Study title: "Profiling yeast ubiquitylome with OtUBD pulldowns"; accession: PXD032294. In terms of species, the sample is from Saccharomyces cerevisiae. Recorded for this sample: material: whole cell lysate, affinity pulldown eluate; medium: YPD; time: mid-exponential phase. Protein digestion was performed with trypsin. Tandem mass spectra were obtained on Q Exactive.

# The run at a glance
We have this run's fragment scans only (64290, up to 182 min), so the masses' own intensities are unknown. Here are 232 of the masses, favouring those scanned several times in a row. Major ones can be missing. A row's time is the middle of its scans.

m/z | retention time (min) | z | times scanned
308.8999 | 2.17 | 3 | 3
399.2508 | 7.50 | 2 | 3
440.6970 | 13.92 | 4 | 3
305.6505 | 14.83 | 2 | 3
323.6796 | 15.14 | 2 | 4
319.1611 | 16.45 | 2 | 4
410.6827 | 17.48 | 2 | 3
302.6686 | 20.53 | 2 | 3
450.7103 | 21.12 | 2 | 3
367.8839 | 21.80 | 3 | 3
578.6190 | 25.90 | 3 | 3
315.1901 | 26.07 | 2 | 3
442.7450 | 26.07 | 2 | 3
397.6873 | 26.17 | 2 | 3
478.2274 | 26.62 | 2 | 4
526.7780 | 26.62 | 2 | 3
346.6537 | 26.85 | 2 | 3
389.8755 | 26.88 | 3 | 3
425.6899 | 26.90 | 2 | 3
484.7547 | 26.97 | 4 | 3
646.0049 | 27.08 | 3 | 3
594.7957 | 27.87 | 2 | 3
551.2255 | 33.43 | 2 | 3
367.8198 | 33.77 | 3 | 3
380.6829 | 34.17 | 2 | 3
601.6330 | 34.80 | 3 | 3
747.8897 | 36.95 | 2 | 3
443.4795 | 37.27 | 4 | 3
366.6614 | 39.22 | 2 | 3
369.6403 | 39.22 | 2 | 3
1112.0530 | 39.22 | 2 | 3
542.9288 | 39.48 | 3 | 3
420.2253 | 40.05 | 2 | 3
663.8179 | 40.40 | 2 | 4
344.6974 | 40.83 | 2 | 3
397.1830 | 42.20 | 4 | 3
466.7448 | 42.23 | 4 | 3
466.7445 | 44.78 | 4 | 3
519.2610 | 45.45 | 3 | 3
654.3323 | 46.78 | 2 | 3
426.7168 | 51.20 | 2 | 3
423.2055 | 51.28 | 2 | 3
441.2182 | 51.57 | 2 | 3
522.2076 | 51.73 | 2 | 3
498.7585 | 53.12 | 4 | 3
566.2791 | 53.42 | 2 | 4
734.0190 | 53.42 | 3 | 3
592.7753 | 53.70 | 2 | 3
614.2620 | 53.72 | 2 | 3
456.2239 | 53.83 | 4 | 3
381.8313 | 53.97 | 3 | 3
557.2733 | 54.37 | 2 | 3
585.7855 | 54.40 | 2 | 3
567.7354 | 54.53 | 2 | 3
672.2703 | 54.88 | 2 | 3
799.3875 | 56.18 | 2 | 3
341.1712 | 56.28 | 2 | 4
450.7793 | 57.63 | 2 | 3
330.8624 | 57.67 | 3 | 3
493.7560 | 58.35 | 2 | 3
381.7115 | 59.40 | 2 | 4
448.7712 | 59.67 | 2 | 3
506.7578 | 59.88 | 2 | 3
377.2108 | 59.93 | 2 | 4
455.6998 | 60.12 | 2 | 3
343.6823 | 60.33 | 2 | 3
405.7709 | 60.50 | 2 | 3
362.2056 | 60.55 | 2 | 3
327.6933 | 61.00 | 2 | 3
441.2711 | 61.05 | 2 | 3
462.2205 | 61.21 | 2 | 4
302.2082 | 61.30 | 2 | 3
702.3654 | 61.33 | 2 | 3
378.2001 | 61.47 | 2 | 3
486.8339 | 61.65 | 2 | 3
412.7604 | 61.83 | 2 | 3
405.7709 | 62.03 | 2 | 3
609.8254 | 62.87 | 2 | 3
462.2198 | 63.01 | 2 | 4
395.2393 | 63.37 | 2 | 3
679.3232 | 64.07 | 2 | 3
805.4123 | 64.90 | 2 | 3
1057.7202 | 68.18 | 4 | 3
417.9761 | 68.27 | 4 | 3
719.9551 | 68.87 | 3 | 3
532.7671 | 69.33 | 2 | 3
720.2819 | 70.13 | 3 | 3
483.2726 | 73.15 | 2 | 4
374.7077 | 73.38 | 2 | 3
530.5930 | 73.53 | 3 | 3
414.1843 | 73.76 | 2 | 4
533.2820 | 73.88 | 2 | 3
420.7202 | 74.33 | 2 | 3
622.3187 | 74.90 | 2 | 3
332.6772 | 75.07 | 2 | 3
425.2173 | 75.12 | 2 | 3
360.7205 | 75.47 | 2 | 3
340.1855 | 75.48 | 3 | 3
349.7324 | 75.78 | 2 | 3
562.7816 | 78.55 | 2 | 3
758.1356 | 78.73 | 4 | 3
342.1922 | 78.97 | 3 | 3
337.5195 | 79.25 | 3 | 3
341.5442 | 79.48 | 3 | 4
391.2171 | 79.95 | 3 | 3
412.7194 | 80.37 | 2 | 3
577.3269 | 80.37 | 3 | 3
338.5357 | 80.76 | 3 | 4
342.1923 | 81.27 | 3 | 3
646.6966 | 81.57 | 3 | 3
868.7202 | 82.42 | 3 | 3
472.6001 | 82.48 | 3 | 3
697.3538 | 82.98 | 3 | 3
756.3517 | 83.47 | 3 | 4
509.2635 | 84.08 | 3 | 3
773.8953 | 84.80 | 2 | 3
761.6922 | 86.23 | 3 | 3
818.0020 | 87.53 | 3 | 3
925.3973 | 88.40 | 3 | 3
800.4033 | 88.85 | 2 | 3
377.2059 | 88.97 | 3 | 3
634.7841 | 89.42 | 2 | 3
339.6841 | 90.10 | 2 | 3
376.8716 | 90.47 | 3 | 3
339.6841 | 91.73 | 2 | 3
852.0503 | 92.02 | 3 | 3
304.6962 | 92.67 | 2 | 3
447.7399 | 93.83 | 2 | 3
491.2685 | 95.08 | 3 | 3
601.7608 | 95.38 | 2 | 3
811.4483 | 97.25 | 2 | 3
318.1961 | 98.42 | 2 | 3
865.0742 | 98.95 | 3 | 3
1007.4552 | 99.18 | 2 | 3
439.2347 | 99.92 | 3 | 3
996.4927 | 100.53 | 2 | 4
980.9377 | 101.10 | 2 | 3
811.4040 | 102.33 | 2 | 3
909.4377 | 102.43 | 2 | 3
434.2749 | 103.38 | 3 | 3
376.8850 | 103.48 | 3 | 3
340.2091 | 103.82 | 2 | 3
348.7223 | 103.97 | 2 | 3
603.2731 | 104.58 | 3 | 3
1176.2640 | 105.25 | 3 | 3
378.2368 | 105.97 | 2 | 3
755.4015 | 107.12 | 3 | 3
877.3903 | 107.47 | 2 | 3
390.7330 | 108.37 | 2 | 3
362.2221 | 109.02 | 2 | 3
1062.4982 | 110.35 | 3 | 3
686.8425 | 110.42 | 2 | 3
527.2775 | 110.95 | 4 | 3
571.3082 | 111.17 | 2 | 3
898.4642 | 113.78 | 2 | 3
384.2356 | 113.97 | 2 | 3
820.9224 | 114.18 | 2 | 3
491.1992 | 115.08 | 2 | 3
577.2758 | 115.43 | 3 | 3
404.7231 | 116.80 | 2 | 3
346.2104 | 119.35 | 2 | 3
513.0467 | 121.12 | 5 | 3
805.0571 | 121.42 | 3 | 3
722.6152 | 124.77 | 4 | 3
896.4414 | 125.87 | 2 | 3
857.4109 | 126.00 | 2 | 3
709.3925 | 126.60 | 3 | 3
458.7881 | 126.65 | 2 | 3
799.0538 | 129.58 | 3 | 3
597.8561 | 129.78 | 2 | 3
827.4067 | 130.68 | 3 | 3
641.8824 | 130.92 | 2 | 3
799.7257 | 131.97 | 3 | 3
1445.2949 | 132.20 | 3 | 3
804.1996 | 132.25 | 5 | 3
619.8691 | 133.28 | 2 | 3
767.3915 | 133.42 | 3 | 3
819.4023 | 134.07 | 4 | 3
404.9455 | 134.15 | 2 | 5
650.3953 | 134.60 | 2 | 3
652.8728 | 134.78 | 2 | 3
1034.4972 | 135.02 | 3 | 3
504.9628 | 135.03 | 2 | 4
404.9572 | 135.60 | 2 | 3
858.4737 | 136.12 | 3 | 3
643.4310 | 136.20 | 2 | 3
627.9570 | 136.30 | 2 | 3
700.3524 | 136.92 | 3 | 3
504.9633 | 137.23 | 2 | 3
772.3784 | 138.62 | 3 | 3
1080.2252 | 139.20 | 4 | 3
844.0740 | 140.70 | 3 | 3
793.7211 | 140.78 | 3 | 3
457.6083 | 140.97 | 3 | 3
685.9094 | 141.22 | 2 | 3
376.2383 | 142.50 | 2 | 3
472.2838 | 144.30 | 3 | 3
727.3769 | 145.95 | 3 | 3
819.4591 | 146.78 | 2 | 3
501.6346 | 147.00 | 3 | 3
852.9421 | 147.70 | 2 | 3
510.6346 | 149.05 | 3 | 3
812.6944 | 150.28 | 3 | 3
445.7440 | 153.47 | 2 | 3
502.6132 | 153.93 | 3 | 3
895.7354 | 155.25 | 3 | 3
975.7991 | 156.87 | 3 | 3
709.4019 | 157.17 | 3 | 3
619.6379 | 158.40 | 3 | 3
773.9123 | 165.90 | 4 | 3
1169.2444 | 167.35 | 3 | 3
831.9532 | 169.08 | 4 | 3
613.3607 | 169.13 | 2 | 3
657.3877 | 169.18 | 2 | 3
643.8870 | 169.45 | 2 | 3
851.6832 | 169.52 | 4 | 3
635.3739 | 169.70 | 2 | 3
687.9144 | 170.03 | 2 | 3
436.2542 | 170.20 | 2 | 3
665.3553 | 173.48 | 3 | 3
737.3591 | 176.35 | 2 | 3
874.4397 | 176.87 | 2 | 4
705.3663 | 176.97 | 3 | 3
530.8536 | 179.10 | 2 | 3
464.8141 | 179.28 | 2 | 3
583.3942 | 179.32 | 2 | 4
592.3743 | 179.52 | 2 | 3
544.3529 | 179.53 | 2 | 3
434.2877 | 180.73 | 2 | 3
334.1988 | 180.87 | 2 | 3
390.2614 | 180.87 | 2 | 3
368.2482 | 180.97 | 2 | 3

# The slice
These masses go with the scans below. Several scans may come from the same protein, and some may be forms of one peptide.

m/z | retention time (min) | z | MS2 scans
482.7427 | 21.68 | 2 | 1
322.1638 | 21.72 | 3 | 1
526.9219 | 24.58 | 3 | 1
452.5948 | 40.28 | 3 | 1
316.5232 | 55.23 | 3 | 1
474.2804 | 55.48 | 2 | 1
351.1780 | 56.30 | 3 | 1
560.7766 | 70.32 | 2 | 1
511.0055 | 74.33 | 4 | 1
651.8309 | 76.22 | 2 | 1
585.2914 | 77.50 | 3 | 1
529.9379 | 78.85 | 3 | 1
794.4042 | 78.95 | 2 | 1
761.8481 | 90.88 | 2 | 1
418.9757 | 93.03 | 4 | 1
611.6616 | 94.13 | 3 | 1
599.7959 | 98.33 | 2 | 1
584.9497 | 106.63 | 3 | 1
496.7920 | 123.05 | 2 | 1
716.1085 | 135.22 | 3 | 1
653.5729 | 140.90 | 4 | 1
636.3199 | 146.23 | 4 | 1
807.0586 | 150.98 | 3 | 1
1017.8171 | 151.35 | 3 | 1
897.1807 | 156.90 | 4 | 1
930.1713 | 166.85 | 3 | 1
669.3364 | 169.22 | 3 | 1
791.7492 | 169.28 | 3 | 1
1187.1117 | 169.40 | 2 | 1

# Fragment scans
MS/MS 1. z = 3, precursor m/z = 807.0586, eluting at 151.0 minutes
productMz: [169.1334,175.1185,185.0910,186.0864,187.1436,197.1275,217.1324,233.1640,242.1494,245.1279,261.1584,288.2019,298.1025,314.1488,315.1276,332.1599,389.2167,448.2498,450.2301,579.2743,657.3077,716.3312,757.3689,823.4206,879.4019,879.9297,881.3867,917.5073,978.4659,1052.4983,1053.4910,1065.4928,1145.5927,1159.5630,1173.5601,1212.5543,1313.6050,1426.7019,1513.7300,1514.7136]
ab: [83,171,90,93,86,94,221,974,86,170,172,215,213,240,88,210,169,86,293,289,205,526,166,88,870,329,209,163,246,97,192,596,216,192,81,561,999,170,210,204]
Explained peaks:
ion	m/z
y1	175.1185
internal-SP	185.0910
internal-QG	186.0864
a2	233.1640
internal-LQ	242.1494
y2-NH3	245.1279
b2	261.1584
internal-SPF-H2O	314.1488
internal-QGE	315.1276
internal-SPF	332.1599
b3	389.2167
y4	450.2301
y5	579.2743
y11^2	657.3077
y6	716.3312
y13^2	757.3689
y7	879.4019
y8	978.4659
y9	1065.4928
y10	1212.5543
y11	1313.6050
y12	1426.7019
y13	1513.7300
Call: FLQGESPFSITFSVYHESTSR 99%
Source protein: Nucleoporin POM152 (POM152, P39685)

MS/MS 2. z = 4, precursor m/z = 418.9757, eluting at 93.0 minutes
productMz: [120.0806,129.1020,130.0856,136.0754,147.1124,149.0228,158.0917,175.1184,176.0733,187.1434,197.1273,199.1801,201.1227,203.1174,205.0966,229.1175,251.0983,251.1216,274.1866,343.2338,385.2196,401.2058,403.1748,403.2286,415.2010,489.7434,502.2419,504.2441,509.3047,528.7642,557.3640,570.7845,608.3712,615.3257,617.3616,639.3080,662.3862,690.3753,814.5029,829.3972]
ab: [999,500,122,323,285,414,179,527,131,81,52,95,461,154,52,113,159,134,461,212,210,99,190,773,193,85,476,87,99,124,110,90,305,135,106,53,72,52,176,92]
Explained peaks:
ion	m/z
imm F	120.0806
y1-NH3	158.0917
y1	175.1184
internal-EV-CO	201.1227
b2	205.0966
internal-EV	229.1175
y2	274.1866
y3-H2O	385.2196
y3	403.2286
b7^2	415.2010
b9^2	528.7642
y5	617.3616
b7	829.3972
Call: FGKDFPHVQTLEVR 90%
Source protein: Trafficking protein particle complex II-specific subunit 130 (TRS130, Q03660)

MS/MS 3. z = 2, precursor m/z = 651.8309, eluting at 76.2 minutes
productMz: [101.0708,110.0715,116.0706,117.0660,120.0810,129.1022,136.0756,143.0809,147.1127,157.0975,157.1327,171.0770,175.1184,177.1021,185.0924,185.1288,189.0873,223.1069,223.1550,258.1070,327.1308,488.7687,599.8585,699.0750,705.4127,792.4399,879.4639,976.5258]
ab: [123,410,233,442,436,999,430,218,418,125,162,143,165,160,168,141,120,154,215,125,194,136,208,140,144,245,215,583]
Explained peaks:
ion	m/z
imm Q	101.0708
y1-H2O	129.1022
y1	147.1127
b4	327.1308
y10^2	488.7687
y7	705.4127
y8	792.4399
y9	879.4639
y10	976.5258
Call: [-17.0265]-QAGSPSSTVSSLAK 90%
Source protein: A-factor-processing enzyme (STE23, Q06010)

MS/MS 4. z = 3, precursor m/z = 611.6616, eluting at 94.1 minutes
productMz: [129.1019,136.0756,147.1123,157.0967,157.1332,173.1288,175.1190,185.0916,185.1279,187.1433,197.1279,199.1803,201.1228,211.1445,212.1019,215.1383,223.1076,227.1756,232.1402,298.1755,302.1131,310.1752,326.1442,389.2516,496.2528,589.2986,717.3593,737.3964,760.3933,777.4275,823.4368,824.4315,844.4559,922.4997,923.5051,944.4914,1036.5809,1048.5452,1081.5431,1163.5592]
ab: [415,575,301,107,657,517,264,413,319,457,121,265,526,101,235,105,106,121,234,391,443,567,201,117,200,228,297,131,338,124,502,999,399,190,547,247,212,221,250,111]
Explained peaks:
ion	m/z
a2	173.1288
y1	175.1190
b2	201.1228
internal-PNN	326.1442
y5	589.2986
y6	717.3593
y13^2	760.3933
y8	944.4914
y9	1081.5431
Call: SLIPNNIHNLQVSNNR 90%
Source protein: A-factor-processing enzyme (STE23, Q06010)

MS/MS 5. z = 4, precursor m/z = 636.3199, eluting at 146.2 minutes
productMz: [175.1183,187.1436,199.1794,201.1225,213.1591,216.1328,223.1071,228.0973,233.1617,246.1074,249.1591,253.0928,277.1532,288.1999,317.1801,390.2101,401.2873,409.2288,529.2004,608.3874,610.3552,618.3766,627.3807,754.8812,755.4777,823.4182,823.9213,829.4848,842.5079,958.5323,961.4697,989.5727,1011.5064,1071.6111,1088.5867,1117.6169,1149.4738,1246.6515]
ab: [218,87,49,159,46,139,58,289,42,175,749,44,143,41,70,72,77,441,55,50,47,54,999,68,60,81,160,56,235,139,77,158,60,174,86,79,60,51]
Explained peaks:
ion	m/z
y1	175.1183
internal-SK	216.1328
internal-SSA-H2O	228.0973
internal-SSA	246.1074
a2	249.1591
internal-HD	253.0928
b2	277.1532
y2	288.1999
y3	401.2873
internal-FEHD	529.2004
y5-NH3	610.3552
y5	627.3807
y12^2	754.8812
y6	755.4777
y13^2	823.4182
y13^2+i	823.9213
y7	842.5079
y15^2	961.4697
y8	989.5727
y9	1117.6169
Call: LYSSAVFEHDFEQFSKPEILR 99%
Source protein: Probable ATP-dependent RNA helicase DHR1 (ECM16, Q04217)
Probably mixed in: TVLENVLIWGK [z=2] - b2 201.1225, y3 390.2101, y7 829.4848, y8 958.5323, y9 1071.6111

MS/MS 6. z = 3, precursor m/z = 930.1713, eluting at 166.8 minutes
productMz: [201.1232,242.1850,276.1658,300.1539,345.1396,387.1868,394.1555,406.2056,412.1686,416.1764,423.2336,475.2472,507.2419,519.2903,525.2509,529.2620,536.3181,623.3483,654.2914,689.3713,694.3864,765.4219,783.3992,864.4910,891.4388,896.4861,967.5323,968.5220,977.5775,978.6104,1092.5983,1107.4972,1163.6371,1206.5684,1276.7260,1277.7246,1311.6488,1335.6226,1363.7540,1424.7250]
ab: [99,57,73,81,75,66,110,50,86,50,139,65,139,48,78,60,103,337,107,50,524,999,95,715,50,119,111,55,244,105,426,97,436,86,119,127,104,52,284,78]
Explained peaks:
ion	m/z
internal-IS	201.1232
b2	242.1850
y2	276.1658
internal-LAD	300.1539
internal-TEN	345.1396
internal-SLAD	387.1868
y3-NH3	406.2056
internal-ATEN	416.1764
y3	423.2336
b4	519.2903
y4	536.3181
y5	623.3483
y6	694.3864
y7	765.4219
b6	783.3992
y8	864.4910
b7	896.4861
y9	977.5775
y10	1092.5983
y11	1163.6371
y12	1276.7260
y12+i	1277.7246
b11	1311.6488
y13	1363.7540
b12	1424.7250
Call: LKNYTYLATENISLADLVAASIFTR isolated at M+1 99%
Source protein: Elongation factor 1-gamma 1 (CAM1, P29547)

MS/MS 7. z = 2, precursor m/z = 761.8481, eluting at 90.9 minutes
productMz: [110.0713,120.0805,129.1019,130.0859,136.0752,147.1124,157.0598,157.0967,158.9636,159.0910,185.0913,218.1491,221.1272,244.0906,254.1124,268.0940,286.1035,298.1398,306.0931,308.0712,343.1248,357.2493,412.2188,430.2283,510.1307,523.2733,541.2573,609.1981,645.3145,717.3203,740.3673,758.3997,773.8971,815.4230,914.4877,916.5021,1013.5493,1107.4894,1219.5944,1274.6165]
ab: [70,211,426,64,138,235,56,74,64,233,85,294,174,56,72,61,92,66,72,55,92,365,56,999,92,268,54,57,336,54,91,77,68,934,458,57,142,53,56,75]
Explained peaks:
ion	m/z
y1-H2O	129.1019
y1-NH3	130.0859
y1	147.1124
internal-VG	157.0967
y2	218.1491
b3-H2O	286.1035
internal-GC[+45.9877]V	306.0931
internal-TGC[+45.9877]	308.0712
b4-H2O	343.1248
y4-H2O	412.2188
y4	430.2283
b5	510.1307
y5-NH3	541.2573
b6	609.1981
y6	645.3145
y7	758.3997
y8	815.4230
y9	914.4877
y10	1013.5493
Call: DSTGC[+45.9877]VVGLSQPDAK 99%
Source protein: Nucleoporin POM152 (POM152, P39685)

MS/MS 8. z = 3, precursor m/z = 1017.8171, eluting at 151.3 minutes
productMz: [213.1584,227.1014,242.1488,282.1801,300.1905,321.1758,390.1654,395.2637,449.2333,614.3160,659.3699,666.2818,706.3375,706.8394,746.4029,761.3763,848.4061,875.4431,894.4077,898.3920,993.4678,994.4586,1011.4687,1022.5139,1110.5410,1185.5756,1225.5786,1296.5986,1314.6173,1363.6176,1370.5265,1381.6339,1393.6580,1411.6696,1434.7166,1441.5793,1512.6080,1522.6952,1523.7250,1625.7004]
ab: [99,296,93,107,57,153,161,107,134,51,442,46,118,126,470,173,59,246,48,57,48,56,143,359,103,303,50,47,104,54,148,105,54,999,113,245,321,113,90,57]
Explained peaks:
ion	m/z
b2	213.1584
internal-PE	227.1014
internal-LQ	242.1488
a3	300.1905
y3	321.1758
internal-PEY	390.1654
y4	449.2333
b6	614.3160
y6	659.3699
y12^2	706.3375
y12^2+i	706.8394
y7	746.4029
b7	761.3763
b8	848.4061
y8	875.4431
b9-H2O	993.4678
b9	1011.4687
y9	1022.5139
b10	1110.5410
y10	1185.5756
b11	1225.5786
y11-H2O	1296.5986
y11	1314.6173
b13-H2O	1381.6339
y12-H2O	1393.6580
y12	1411.6696
y13-NH3	1522.6952
Call: IVN[+0.9840]GQTFSYVDSSLQPEYFESPLQSSK 90%
Source protein: Nucleoporin POM152 (POM152, P39685)

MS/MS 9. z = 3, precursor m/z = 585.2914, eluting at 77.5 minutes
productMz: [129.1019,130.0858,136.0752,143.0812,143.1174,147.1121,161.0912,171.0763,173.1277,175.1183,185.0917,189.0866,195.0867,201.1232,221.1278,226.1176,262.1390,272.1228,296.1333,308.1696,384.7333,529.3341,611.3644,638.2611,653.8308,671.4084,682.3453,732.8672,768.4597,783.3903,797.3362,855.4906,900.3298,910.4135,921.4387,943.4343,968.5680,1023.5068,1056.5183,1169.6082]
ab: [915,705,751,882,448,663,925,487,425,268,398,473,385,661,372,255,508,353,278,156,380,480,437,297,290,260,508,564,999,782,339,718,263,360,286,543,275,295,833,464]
Explained peaks: nothing assigned
Call: unknown

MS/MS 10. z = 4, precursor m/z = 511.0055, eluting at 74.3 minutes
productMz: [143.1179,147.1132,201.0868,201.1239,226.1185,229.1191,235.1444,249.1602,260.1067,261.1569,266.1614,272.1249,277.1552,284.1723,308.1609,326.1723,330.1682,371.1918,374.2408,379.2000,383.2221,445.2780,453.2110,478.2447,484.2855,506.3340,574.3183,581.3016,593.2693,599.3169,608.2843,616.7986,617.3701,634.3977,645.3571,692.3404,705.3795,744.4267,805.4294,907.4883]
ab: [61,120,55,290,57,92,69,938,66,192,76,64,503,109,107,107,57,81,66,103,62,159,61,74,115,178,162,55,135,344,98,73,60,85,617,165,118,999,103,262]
Explained peaks:
ion	m/z
y1	147.1132
a2	201.1239
b2	229.1191
y2-H2O	266.1614
y2	284.1723
y4	484.2855
y5-H2O	581.3016
y5	599.3169
b10^2	608.2843
Call: DLDKYDHTINQVDSLHK 90%
Source protein: Protein SSO1 (SSO1, P32867)

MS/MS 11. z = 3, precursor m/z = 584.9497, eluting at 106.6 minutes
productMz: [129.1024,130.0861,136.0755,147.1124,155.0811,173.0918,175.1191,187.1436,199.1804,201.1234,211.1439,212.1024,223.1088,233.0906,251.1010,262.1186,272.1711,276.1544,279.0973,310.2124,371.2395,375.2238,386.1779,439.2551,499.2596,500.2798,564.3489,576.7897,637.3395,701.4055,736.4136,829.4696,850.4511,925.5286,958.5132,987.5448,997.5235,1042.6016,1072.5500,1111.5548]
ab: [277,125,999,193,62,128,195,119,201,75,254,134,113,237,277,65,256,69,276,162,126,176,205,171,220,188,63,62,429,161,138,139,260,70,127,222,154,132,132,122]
Explained peaks:
ion	m/z
imm Y	136.0755
y1	175.1191
internal-LS	201.1234
a2	251.1010
internal-NF	262.1186
y2	272.1711
b2	279.0973
y3	371.2395
y8^2	499.2596
y4	500.2798
y5	637.3395
y6	736.4136
y7	850.4511
y8	997.5235
y9	1111.5548
Call: YDLSYNFNVHEVPR 99%
Source protein: Nucleoporin POM152 (POM152, P39685)

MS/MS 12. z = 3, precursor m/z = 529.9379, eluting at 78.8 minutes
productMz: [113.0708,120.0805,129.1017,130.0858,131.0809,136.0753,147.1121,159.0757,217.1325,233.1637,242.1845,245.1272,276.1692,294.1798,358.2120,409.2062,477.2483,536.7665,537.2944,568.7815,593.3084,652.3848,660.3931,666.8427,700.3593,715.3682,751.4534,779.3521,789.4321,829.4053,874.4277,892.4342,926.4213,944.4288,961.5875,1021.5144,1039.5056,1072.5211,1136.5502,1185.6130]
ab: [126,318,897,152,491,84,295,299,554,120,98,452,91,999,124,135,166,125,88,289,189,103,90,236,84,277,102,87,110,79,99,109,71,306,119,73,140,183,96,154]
Explained peaks:
ion	m/z
imm F	120.0805
y1-H2O	129.1017
y1-NH3	130.0858
a2	131.0809
imm Y	136.0753
y1	147.1121
b2	159.0757
internal-PF-CO	217.1325
internal-LK	242.1845
internal-PF	245.1272
y2-H2O	276.1692
y2	294.1798
internal-PFL	358.2120
y3	409.2062
y11^3	477.2483
y8^2	536.7665
y9^2	593.3084
y10^2	666.8427
y5	700.3593
y11^2	715.3682
y6	829.4053
y7-H2O	926.4213
y7	944.4288
y8	1072.5211
y9	1185.6130
Call: ASPFLKDEYKDFK 99%
Source protein: Elongation factor 1-gamma 1 (CAM1, P29547)

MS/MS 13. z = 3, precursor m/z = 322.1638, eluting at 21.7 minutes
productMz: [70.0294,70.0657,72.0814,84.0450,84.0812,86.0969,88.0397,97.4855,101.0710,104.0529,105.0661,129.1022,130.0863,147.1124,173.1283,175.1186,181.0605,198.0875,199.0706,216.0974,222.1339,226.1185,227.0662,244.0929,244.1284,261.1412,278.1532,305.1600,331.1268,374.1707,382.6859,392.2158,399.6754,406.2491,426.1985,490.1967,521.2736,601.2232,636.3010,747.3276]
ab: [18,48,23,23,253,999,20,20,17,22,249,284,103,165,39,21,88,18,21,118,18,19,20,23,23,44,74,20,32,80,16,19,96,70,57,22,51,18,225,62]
Explained peaks:
ion	m/z
imm Q-NH3	84.0450
imm K-NH3	84.0812
imm L/I	86.0969
imm D	88.0397
imm Q	101.0710
imm M	104.0529
y1-H2O	129.1022
y1-NH3	130.0863
y1	147.1124
a2	173.1283
internal-SQ-H2O	198.0875
internal-SQ	216.0974
internal-QD	244.0929
internal-DK	244.1284
y4^2	261.1412
y2	278.1532
internal-SQD	331.1268
y6-NH3^2	374.1707
y6^2	382.6859
y3	406.2491
y7^2	426.1985
internal-DDKM	490.1967
y4	521.2736
y5	636.3010
y6-NH3	747.3276
Call: LSQDDKMK 99%
Source protein: Elongation factor 1-gamma 1 (CAM1, P29547)

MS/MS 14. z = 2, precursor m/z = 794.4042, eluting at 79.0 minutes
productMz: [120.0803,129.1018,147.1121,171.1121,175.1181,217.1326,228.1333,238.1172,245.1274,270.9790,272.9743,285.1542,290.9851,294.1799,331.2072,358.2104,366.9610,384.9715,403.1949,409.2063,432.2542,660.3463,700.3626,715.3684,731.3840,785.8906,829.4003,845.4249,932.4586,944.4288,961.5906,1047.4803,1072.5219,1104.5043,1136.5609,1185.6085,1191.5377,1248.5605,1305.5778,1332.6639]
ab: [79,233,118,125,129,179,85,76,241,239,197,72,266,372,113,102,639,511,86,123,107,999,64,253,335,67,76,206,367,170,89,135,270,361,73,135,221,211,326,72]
Same neutral mass as scan 12, at another charge and at about the same time. The peaks in common include scan 12's y2, y3, y5, y6, y7, y8, y9 and y11^2.
Explained peaks:
ion	m/z
imm F	120.0803
y1-H2O	129.1018
y1	147.1121
a3	228.1333
b3-H2O	238.1172
y2	294.1799
internal-PFL	358.2104
b4	403.1949
y3	409.2063
y5	700.3626
y11^2	715.3684
precursor-NH3^2	785.8906
y6	829.4003
y7	944.4288
y8	1072.5219
y9	1185.6085
Call: ASPFLKDEYKDFK 99%
Source protein: Elongation factor 1-gamma 1 (CAM1, P29547)

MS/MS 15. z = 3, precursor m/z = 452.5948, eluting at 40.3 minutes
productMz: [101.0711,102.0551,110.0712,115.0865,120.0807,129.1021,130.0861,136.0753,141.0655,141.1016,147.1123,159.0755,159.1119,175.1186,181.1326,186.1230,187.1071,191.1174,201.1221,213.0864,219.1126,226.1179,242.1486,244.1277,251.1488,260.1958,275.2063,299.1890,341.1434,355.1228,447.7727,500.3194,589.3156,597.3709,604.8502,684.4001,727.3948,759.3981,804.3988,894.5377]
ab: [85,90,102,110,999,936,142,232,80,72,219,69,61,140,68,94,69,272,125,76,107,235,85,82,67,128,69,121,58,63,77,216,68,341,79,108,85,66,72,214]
Explained peaks:
ion	m/z
imm Q	101.0711
imm F	120.0807
y1-H2O	129.1021
y1-NH3	130.0861
y1	147.1123
a2	191.1174
internal-LS	201.1221
b2	219.1126
internal-PQ	226.1179
y4-NH3^2	242.1486
internal-DK	244.1277
y2	275.2063
y5^2	299.1890
y8^2	447.7727
y4	500.3194
y5	597.3709
y11^2	604.8502
y6	684.4001
b7	759.3981
y8	894.5377
Call: FADKPLSPPQKK 99%
Source protein: Elongation factor 1-gamma 1 (CAM1, P29547)

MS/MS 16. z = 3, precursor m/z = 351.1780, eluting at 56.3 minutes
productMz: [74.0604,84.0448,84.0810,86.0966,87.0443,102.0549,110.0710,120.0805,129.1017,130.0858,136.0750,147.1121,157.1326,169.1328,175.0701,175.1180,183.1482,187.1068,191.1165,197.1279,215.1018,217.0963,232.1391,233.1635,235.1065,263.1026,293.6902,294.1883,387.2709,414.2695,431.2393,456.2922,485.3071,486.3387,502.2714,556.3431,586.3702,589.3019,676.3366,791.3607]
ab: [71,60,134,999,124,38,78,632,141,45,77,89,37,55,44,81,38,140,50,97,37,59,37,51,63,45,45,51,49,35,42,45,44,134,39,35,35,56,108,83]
Explained peaks:
ion	m/z
y1^2	74.0604
imm K-NH3	84.0810
imm L/I	86.0966
imm H	110.0710
imm F	120.0805
y1-H2O	129.1017
y1-NH3	130.0858
y1	147.1121
internal-SS	175.0701
a2	233.1635
internal-FD-CO	235.1065
internal-FD	263.1026
y3	431.2393
y4	502.2714
y5	589.3019
y6	676.3366
y7	791.3607
Call: IFDSSAHFK 99%
Source protein: Nucleoporin POM152 (POM152, P39685)

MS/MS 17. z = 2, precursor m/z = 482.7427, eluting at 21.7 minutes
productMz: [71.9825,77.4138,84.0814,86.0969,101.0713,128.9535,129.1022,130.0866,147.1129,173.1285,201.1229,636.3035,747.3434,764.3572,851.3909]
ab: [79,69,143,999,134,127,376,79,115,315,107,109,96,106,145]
Explained peaks:
ion	m/z
imm K-NH3	84.0814
imm L/I	86.0969
imm Q	101.0713
y1-H2O	129.1022
y1-NH3	130.0866
y1	147.1129
a2	173.1285
b2	201.1229
y5	636.3035
y6-NH3	747.3434
y6	764.3572
y7	851.3909
Call: LSQDDKMK 99%
Source protein: Elongation factor 1-gamma 1 (CAM1, P29547)

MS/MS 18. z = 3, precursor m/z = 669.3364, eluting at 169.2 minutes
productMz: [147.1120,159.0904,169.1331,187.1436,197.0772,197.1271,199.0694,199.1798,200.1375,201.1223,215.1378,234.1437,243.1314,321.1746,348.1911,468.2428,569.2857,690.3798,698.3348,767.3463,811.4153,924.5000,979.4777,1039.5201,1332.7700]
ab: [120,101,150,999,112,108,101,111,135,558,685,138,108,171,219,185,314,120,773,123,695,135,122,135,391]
Explained peaks:
ion	m/z
y1	147.1120
y2	234.1437
y3	321.1746
y4	468.2428
y5	569.2857
y6	698.3348
y7	811.4153
y8	924.5000
y9	1039.5201
Call: GQGPFTLTYDIIETFSSK isolated at M+2 95%
Source protein: Nucleoporin POM152 (POM152, P39685)

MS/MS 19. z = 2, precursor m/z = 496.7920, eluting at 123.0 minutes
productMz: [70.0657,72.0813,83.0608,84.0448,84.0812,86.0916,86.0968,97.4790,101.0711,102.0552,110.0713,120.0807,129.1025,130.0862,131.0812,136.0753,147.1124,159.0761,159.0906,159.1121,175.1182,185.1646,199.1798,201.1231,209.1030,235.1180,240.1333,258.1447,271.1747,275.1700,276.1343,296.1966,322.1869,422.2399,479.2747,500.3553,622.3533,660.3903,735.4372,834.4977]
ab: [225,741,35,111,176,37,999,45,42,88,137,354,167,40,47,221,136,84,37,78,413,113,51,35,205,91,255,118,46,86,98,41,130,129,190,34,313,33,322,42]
Explained peaks:
ion	m/z
imm V	72.0813
imm Q-NH3	84.0448
imm K-NH3	84.0812
imm L/I	86.0968
imm Q	101.0711
imm F	120.0807
y1-H2O	129.1025
y1-NH3	130.0862
a2	131.0812
y1	147.1124
b2	159.0761
internal-LS	201.1231
b3-H2O	240.1333
b3	258.1447
y2	275.1700
internal-FQ	276.1343
y3	422.2399
y5	622.3533
y6	735.4372
y7	834.4977
Call: ASVLSIFQK 99%
Source protein: Trafficking protein particle complex II-specific subunit 130 (TRS130, Q03660)

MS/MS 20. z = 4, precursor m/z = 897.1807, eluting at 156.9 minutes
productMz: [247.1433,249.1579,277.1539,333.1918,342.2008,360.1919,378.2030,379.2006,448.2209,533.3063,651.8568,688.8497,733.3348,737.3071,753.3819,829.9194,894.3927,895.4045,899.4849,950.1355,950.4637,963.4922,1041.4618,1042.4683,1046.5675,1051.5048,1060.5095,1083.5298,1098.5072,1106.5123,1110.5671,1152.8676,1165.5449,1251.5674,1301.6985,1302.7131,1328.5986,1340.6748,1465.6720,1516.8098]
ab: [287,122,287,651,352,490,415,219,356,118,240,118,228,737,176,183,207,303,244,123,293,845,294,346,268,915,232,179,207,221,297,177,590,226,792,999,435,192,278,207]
Explained peaks:
ion	m/z
y2	333.1918
b3	379.2006
y4	533.3063
y11^2	733.3348
b6	737.3071
y22^3	950.1355
y22^3+i	950.4637
y8	1051.5048
b17^2	1060.5095
y26^3	1098.5072
y27^3	1152.8676
y9	1165.5449
y10	1328.5986
y11	1465.6720
Call: KYSNEDTRPVALPWFWEHYNPEEYSLWK isolated at M+1 90%
Source protein: Elongation factor 1-gamma 1 (CAM1, P29547)

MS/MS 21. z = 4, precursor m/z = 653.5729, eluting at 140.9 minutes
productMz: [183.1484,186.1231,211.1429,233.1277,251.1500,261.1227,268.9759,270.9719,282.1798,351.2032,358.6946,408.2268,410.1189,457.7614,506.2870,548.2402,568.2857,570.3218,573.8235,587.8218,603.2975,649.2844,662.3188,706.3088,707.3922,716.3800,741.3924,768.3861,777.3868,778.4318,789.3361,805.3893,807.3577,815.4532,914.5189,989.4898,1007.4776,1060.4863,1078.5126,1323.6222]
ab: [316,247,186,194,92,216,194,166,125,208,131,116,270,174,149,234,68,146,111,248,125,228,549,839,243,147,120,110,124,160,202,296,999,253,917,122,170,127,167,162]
Explained peaks:
ion	m/z
internal-PI-CO	183.1484
internal-PI	211.1429
internal-PY-CO	233.1277
b2	251.1500
internal-PY	261.1227
internal-PIA	282.1798
b6^2	358.6946
b7^2	408.2268
internal-PYC[+45.9877]	410.1189
b8^2	457.7614
b9^2	506.2870
y5	548.2402
b10^2	587.8218
b5	603.2975
y6	649.2844
b11^2	662.3188
y7	706.3088
b6	716.3800
y8-H2O	789.3361
y8	807.3577
b7	815.4532
b8	914.5189
y10	1007.4776
y11-H2O	1060.4863
y11	1078.5126
b11	1323.6222
Call: IHQSHLVVPYC[+45.9877]PIASITGTGSNDR 99%
Source protein: Nucleoporin POM152 (POM152, P39685)

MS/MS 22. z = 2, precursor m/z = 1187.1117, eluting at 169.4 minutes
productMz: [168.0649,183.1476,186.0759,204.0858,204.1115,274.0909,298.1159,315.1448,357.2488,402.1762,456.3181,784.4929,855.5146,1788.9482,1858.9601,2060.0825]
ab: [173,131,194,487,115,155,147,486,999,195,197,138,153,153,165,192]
Explained peaks:
ion	m/z
b2-NH3	298.1159
b2	315.1448
y3	357.2488
b3	402.1762
y4	456.3181
y7	784.4929
y8	855.5146
y17	1858.9601
Call: WQSLANSDLC[+45.9877]IQIANTIVPLK 90%
Source protein: Elongation factor 1-gamma 1 (CAM1, P29547)

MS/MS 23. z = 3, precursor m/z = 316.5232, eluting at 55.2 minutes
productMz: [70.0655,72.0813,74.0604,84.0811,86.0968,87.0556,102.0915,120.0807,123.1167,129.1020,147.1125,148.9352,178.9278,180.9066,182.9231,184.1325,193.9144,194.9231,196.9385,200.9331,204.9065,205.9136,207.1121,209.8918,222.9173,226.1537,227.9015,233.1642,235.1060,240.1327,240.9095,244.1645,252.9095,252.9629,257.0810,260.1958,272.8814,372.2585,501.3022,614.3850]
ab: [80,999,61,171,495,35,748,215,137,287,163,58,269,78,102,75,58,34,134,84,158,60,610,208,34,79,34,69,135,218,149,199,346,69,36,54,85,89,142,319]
Explained peaks:
ion	m/z
imm P	70.0655
imm V	72.0813
y1^2	74.0604
imm K-NH3	84.0811
imm L/I	86.0968
imm F	120.0807
y1-H2O	129.1020
y1	147.1125
y2-H2O	226.1537
y2	244.1645
y3	372.2585
y4	501.3022
y5	614.3850
Call: VSFLEKPK 99%
Source protein: Nucleoporin POM152 (POM152, P39685)

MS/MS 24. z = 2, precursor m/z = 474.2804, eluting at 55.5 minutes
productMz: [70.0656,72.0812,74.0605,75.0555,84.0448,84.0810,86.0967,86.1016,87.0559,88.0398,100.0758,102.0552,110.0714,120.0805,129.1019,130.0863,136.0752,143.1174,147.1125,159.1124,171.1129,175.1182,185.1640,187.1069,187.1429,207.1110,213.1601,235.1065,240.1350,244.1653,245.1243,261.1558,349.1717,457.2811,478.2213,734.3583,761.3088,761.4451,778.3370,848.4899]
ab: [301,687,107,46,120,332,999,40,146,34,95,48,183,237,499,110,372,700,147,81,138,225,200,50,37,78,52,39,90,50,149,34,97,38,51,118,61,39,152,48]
Explained peaks:
ion	m/z
imm P	70.0656
imm V	72.0812
imm E-H2O	84.0448
imm K-NH3	84.0810
imm L/I	86.0967
imm E	102.0552
imm F	120.0805
y1-H2O	129.1019
y1-NH3	130.0863
y1	147.1125
a2	159.1124
b2	187.1069
y2	244.1653
y6	761.4451
y7	848.4899
Call: VSFLEKPK 95%
Source protein: Nucleoporin POM152 (POM152, P39685)

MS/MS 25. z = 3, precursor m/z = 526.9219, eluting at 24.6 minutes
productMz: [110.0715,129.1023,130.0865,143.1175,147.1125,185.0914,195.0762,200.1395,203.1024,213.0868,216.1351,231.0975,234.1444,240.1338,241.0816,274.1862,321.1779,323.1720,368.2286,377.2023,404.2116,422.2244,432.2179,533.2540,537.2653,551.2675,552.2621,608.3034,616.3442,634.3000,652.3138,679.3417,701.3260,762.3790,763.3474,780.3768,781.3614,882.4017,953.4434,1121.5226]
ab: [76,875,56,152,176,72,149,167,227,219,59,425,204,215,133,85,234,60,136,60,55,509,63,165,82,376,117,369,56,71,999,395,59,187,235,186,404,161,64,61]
Explained peaks:
ion	m/z
y1-H2O	129.1023
y1-NH3	130.0865
y1	147.1125
internal-AK	200.1395
y4-NH3^2	203.1024
y2-H2O	216.1351
a2	231.0975
y2	234.1444
internal-PAA	240.1338
b2-H2O	241.0816
y3	321.1779
internal-AKPA	368.2286
y4-H2O	404.2116
y4	422.2244
y5-H2O	533.2540
b5-H2O	537.2653
y5	551.2675
y11-H2O^2	552.2621
b6-H2O	608.3034
y6-H2O	634.3000
y6	652.3138
b7-H2O	679.3417
y7-H2O	763.3474
y7	781.3614
y8	882.4017
y9	953.4434
y11	1121.5226
Call: EEAKPAATETETSSK 99%
Source protein: Elongation factor 1-gamma 1 (CAM1, P29547)

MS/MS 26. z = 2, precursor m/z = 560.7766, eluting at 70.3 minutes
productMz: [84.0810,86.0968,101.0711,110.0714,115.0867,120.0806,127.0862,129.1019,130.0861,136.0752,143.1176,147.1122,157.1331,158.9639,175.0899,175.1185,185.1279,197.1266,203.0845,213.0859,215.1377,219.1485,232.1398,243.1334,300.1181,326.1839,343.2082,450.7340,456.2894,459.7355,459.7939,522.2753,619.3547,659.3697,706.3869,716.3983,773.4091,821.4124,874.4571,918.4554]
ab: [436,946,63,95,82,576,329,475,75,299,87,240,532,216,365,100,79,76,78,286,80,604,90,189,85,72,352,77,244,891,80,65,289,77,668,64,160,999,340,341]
Explained peaks: nothing assigned
Call: none found

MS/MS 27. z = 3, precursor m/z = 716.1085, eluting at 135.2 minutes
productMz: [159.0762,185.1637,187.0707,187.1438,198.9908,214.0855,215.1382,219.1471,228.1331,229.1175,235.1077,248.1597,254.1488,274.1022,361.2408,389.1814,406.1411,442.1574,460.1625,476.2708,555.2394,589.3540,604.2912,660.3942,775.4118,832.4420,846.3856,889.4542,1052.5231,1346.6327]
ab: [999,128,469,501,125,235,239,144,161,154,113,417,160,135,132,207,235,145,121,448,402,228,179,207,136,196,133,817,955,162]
Explained peaks: nothing assigned
Call: no reliable match

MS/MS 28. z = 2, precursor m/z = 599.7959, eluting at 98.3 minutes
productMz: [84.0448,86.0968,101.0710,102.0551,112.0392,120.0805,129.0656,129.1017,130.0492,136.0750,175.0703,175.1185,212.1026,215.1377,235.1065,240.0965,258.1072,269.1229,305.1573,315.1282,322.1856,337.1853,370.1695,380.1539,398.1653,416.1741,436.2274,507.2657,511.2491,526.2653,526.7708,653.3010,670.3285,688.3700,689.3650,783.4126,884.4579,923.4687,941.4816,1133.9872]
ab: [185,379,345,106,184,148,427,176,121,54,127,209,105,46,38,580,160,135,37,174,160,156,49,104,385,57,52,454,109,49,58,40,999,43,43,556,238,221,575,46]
Explained peaks:
ion	m/z
imm Q-NH3	84.0448
imm L/I	86.0968
imm Q	101.0710
a1	102.0551
imm F	120.0805
b1	130.0492
imm Y	136.0750
y1	175.1185
internal-TL	215.1377
internal-YA	235.1065
b2-H2O	240.0965
b2	258.1072
y2-NH3	305.1573
b3	315.1282
y2	322.1856
b4-H2O	398.1653
b4	416.1741
y3	436.2274
y4	507.2657
b5-H2O	511.2491
y9-H2O^2	526.2653
y9-H2O^2+i	526.7708
y5-NH3	653.3010
y5	670.3285
y6	783.4126
y7	884.4579
y8-H2O	923.4687
y8	941.4816
Call: [+42.0106]-SQGTLYANFR 99%
Source protein: Elongation factor 1-gamma 1 (CAM1, P29547)

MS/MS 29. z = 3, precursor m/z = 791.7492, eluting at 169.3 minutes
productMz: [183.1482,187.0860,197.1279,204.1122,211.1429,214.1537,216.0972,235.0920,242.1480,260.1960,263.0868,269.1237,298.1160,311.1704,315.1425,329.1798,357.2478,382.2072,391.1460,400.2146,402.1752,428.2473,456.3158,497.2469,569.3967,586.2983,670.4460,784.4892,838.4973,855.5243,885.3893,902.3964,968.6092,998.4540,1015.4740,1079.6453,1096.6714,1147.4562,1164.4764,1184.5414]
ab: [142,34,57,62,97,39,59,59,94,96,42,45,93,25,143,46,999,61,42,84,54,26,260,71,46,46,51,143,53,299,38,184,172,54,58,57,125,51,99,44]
The same neutral mass as scan 22, at another charge and at about the same time. Shared peaks include that scan's b2, b3, y3, y4, y7 and y8.
Explained peaks:
ion	m/z
internal-PL-CO	183.1482
internal-VP	197.1279
internal-PL	211.1429
internal-IQ-CO	214.1537
internal-QS	216.0972
internal-LC[+45.9877]-CO	235.0920
internal-IQ	242.1480
y2	260.1960
internal-LC[+45.9877]	263.0868
b2-NH3	298.1160
internal-QSL-H2O	311.1704
b2	315.1425
internal-QSL	329.1798
y3	357.2478
internal-C[+45.9877]IQ	391.1460
internal-QSLA	400.2146
b3	402.1752
internal-NTIV	428.2473
y4	456.3158
b4-H2O	497.2469
y5	569.3967
b5	586.2983
y6	670.4460
y7	784.4892
y8-NH3	838.4973
y8	855.5243
b8	902.3964
y9	968.6092
b9-NH3	998.4540
b9	1015.4740
y10-NH3	1079.6453
y10	1096.6714
b10-NH3	1147.4562
b10	1164.4764
Call: WQSLANSDLC[+45.9877]IQIANTIVPLK 99%
Source protein: Elongation factor 1-gamma 1 (CAM1, P29547)

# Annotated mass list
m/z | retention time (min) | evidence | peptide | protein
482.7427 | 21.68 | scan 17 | LSQDDKMK | CAM1
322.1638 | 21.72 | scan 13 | LSQDDKMK | CAM1
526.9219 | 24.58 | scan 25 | EEAKPAATETETSSK | CAM1
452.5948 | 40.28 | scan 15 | FADKPLSPPQKK | CAM1
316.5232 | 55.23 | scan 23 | VSFLEKPK | POM152
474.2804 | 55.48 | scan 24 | VSFLEKPK | POM152
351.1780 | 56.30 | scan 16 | IFDSSAHFK | POM152
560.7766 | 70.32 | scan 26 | unknown | -
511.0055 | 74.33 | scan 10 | DLDKYDHTINQVDSLHK | SSO1
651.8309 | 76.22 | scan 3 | [-17.0265]-QAGSPSSTVSSLAK | STE23
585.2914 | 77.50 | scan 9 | unknown | -
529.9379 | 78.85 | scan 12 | ASPFLKDEYKDFK | CAM1
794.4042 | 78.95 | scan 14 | ASPFLKDEYKDFK | CAM1
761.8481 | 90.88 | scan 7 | DSTGC[+45.9877]VVGLSQPDAK | POM152
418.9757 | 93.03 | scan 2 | FGKDFPHVQTLEVR | TRS130
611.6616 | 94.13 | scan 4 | SLIPNNIHNLQVSNNR | STE23
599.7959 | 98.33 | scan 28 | [+42.0106]-SQGTLYANFR | CAM1
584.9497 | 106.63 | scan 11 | YDLSYNFNVHEVPR | POM152
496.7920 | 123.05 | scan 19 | ASVLSIFQK | TRS130
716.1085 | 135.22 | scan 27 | unknown | -
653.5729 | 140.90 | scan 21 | IHQSHLVVPYC[+45.9877]PIASITGTGSNDR | POM152
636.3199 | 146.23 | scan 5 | LYSSAVFEHDFEQFSKPEILR | ECM16
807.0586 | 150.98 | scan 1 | FLQGESPFSITFSVYHESTSR | POM152
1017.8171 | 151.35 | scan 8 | IVN[+0.9840]GQTFSYVDSSLQPEYFESPLQSSK | POM152
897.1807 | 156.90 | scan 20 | KYSNEDTRPVALPWFWEHYNPEEYSLWK isolated at M+1 | CAM1
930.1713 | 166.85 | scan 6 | LKNYTYLATENISLADLVAASIFTR isolated at M+1 | CAM1
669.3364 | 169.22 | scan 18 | GQGPFTLTYDIIETFSSK isolated at M+2 | POM152
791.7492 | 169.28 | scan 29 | WQSLANSDLC[+45.9877]IQIANTIVPLK | CAM1
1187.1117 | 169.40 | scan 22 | WQSLANSDLC[+45.9877]IQIANTIVPLK | CAM1

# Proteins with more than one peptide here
- Scans 1, 7, 8, 11, 16, 18, 21, 23 and 24: 8 peptides of Nucleoporin POM152 (POM152, P39685). These scans cover residues 229-237, 368-391, 416-442, 505-518, 747-764, 800-814, 915-922 and 1066-1086 of its 1337 residues.
- Scans 2 and 19: 2 peptides of Trafficking protein particle complex II-specific subunit 130 (TRS130, Q03660). These scans cover residues 142-155 and 177-185 of its 1102 residues.
- Scans 3 and 4: 2 peptides of A-factor-processing enzyme (STE23, Q06010). These scans cover residues 436-449 and 757-772 of its 1027 residues.
- Scans 6, 12, 13, 14, 15, 17, 20, 22, 25, 28 and 29: 8 peptides of Elongation factor 1-gamma 1 (CAM1, P29547). These scans cover residues 2-11, 73-80, 99-119, 147-171, 197-221, 238-252 and 274-301 of its 415 residues.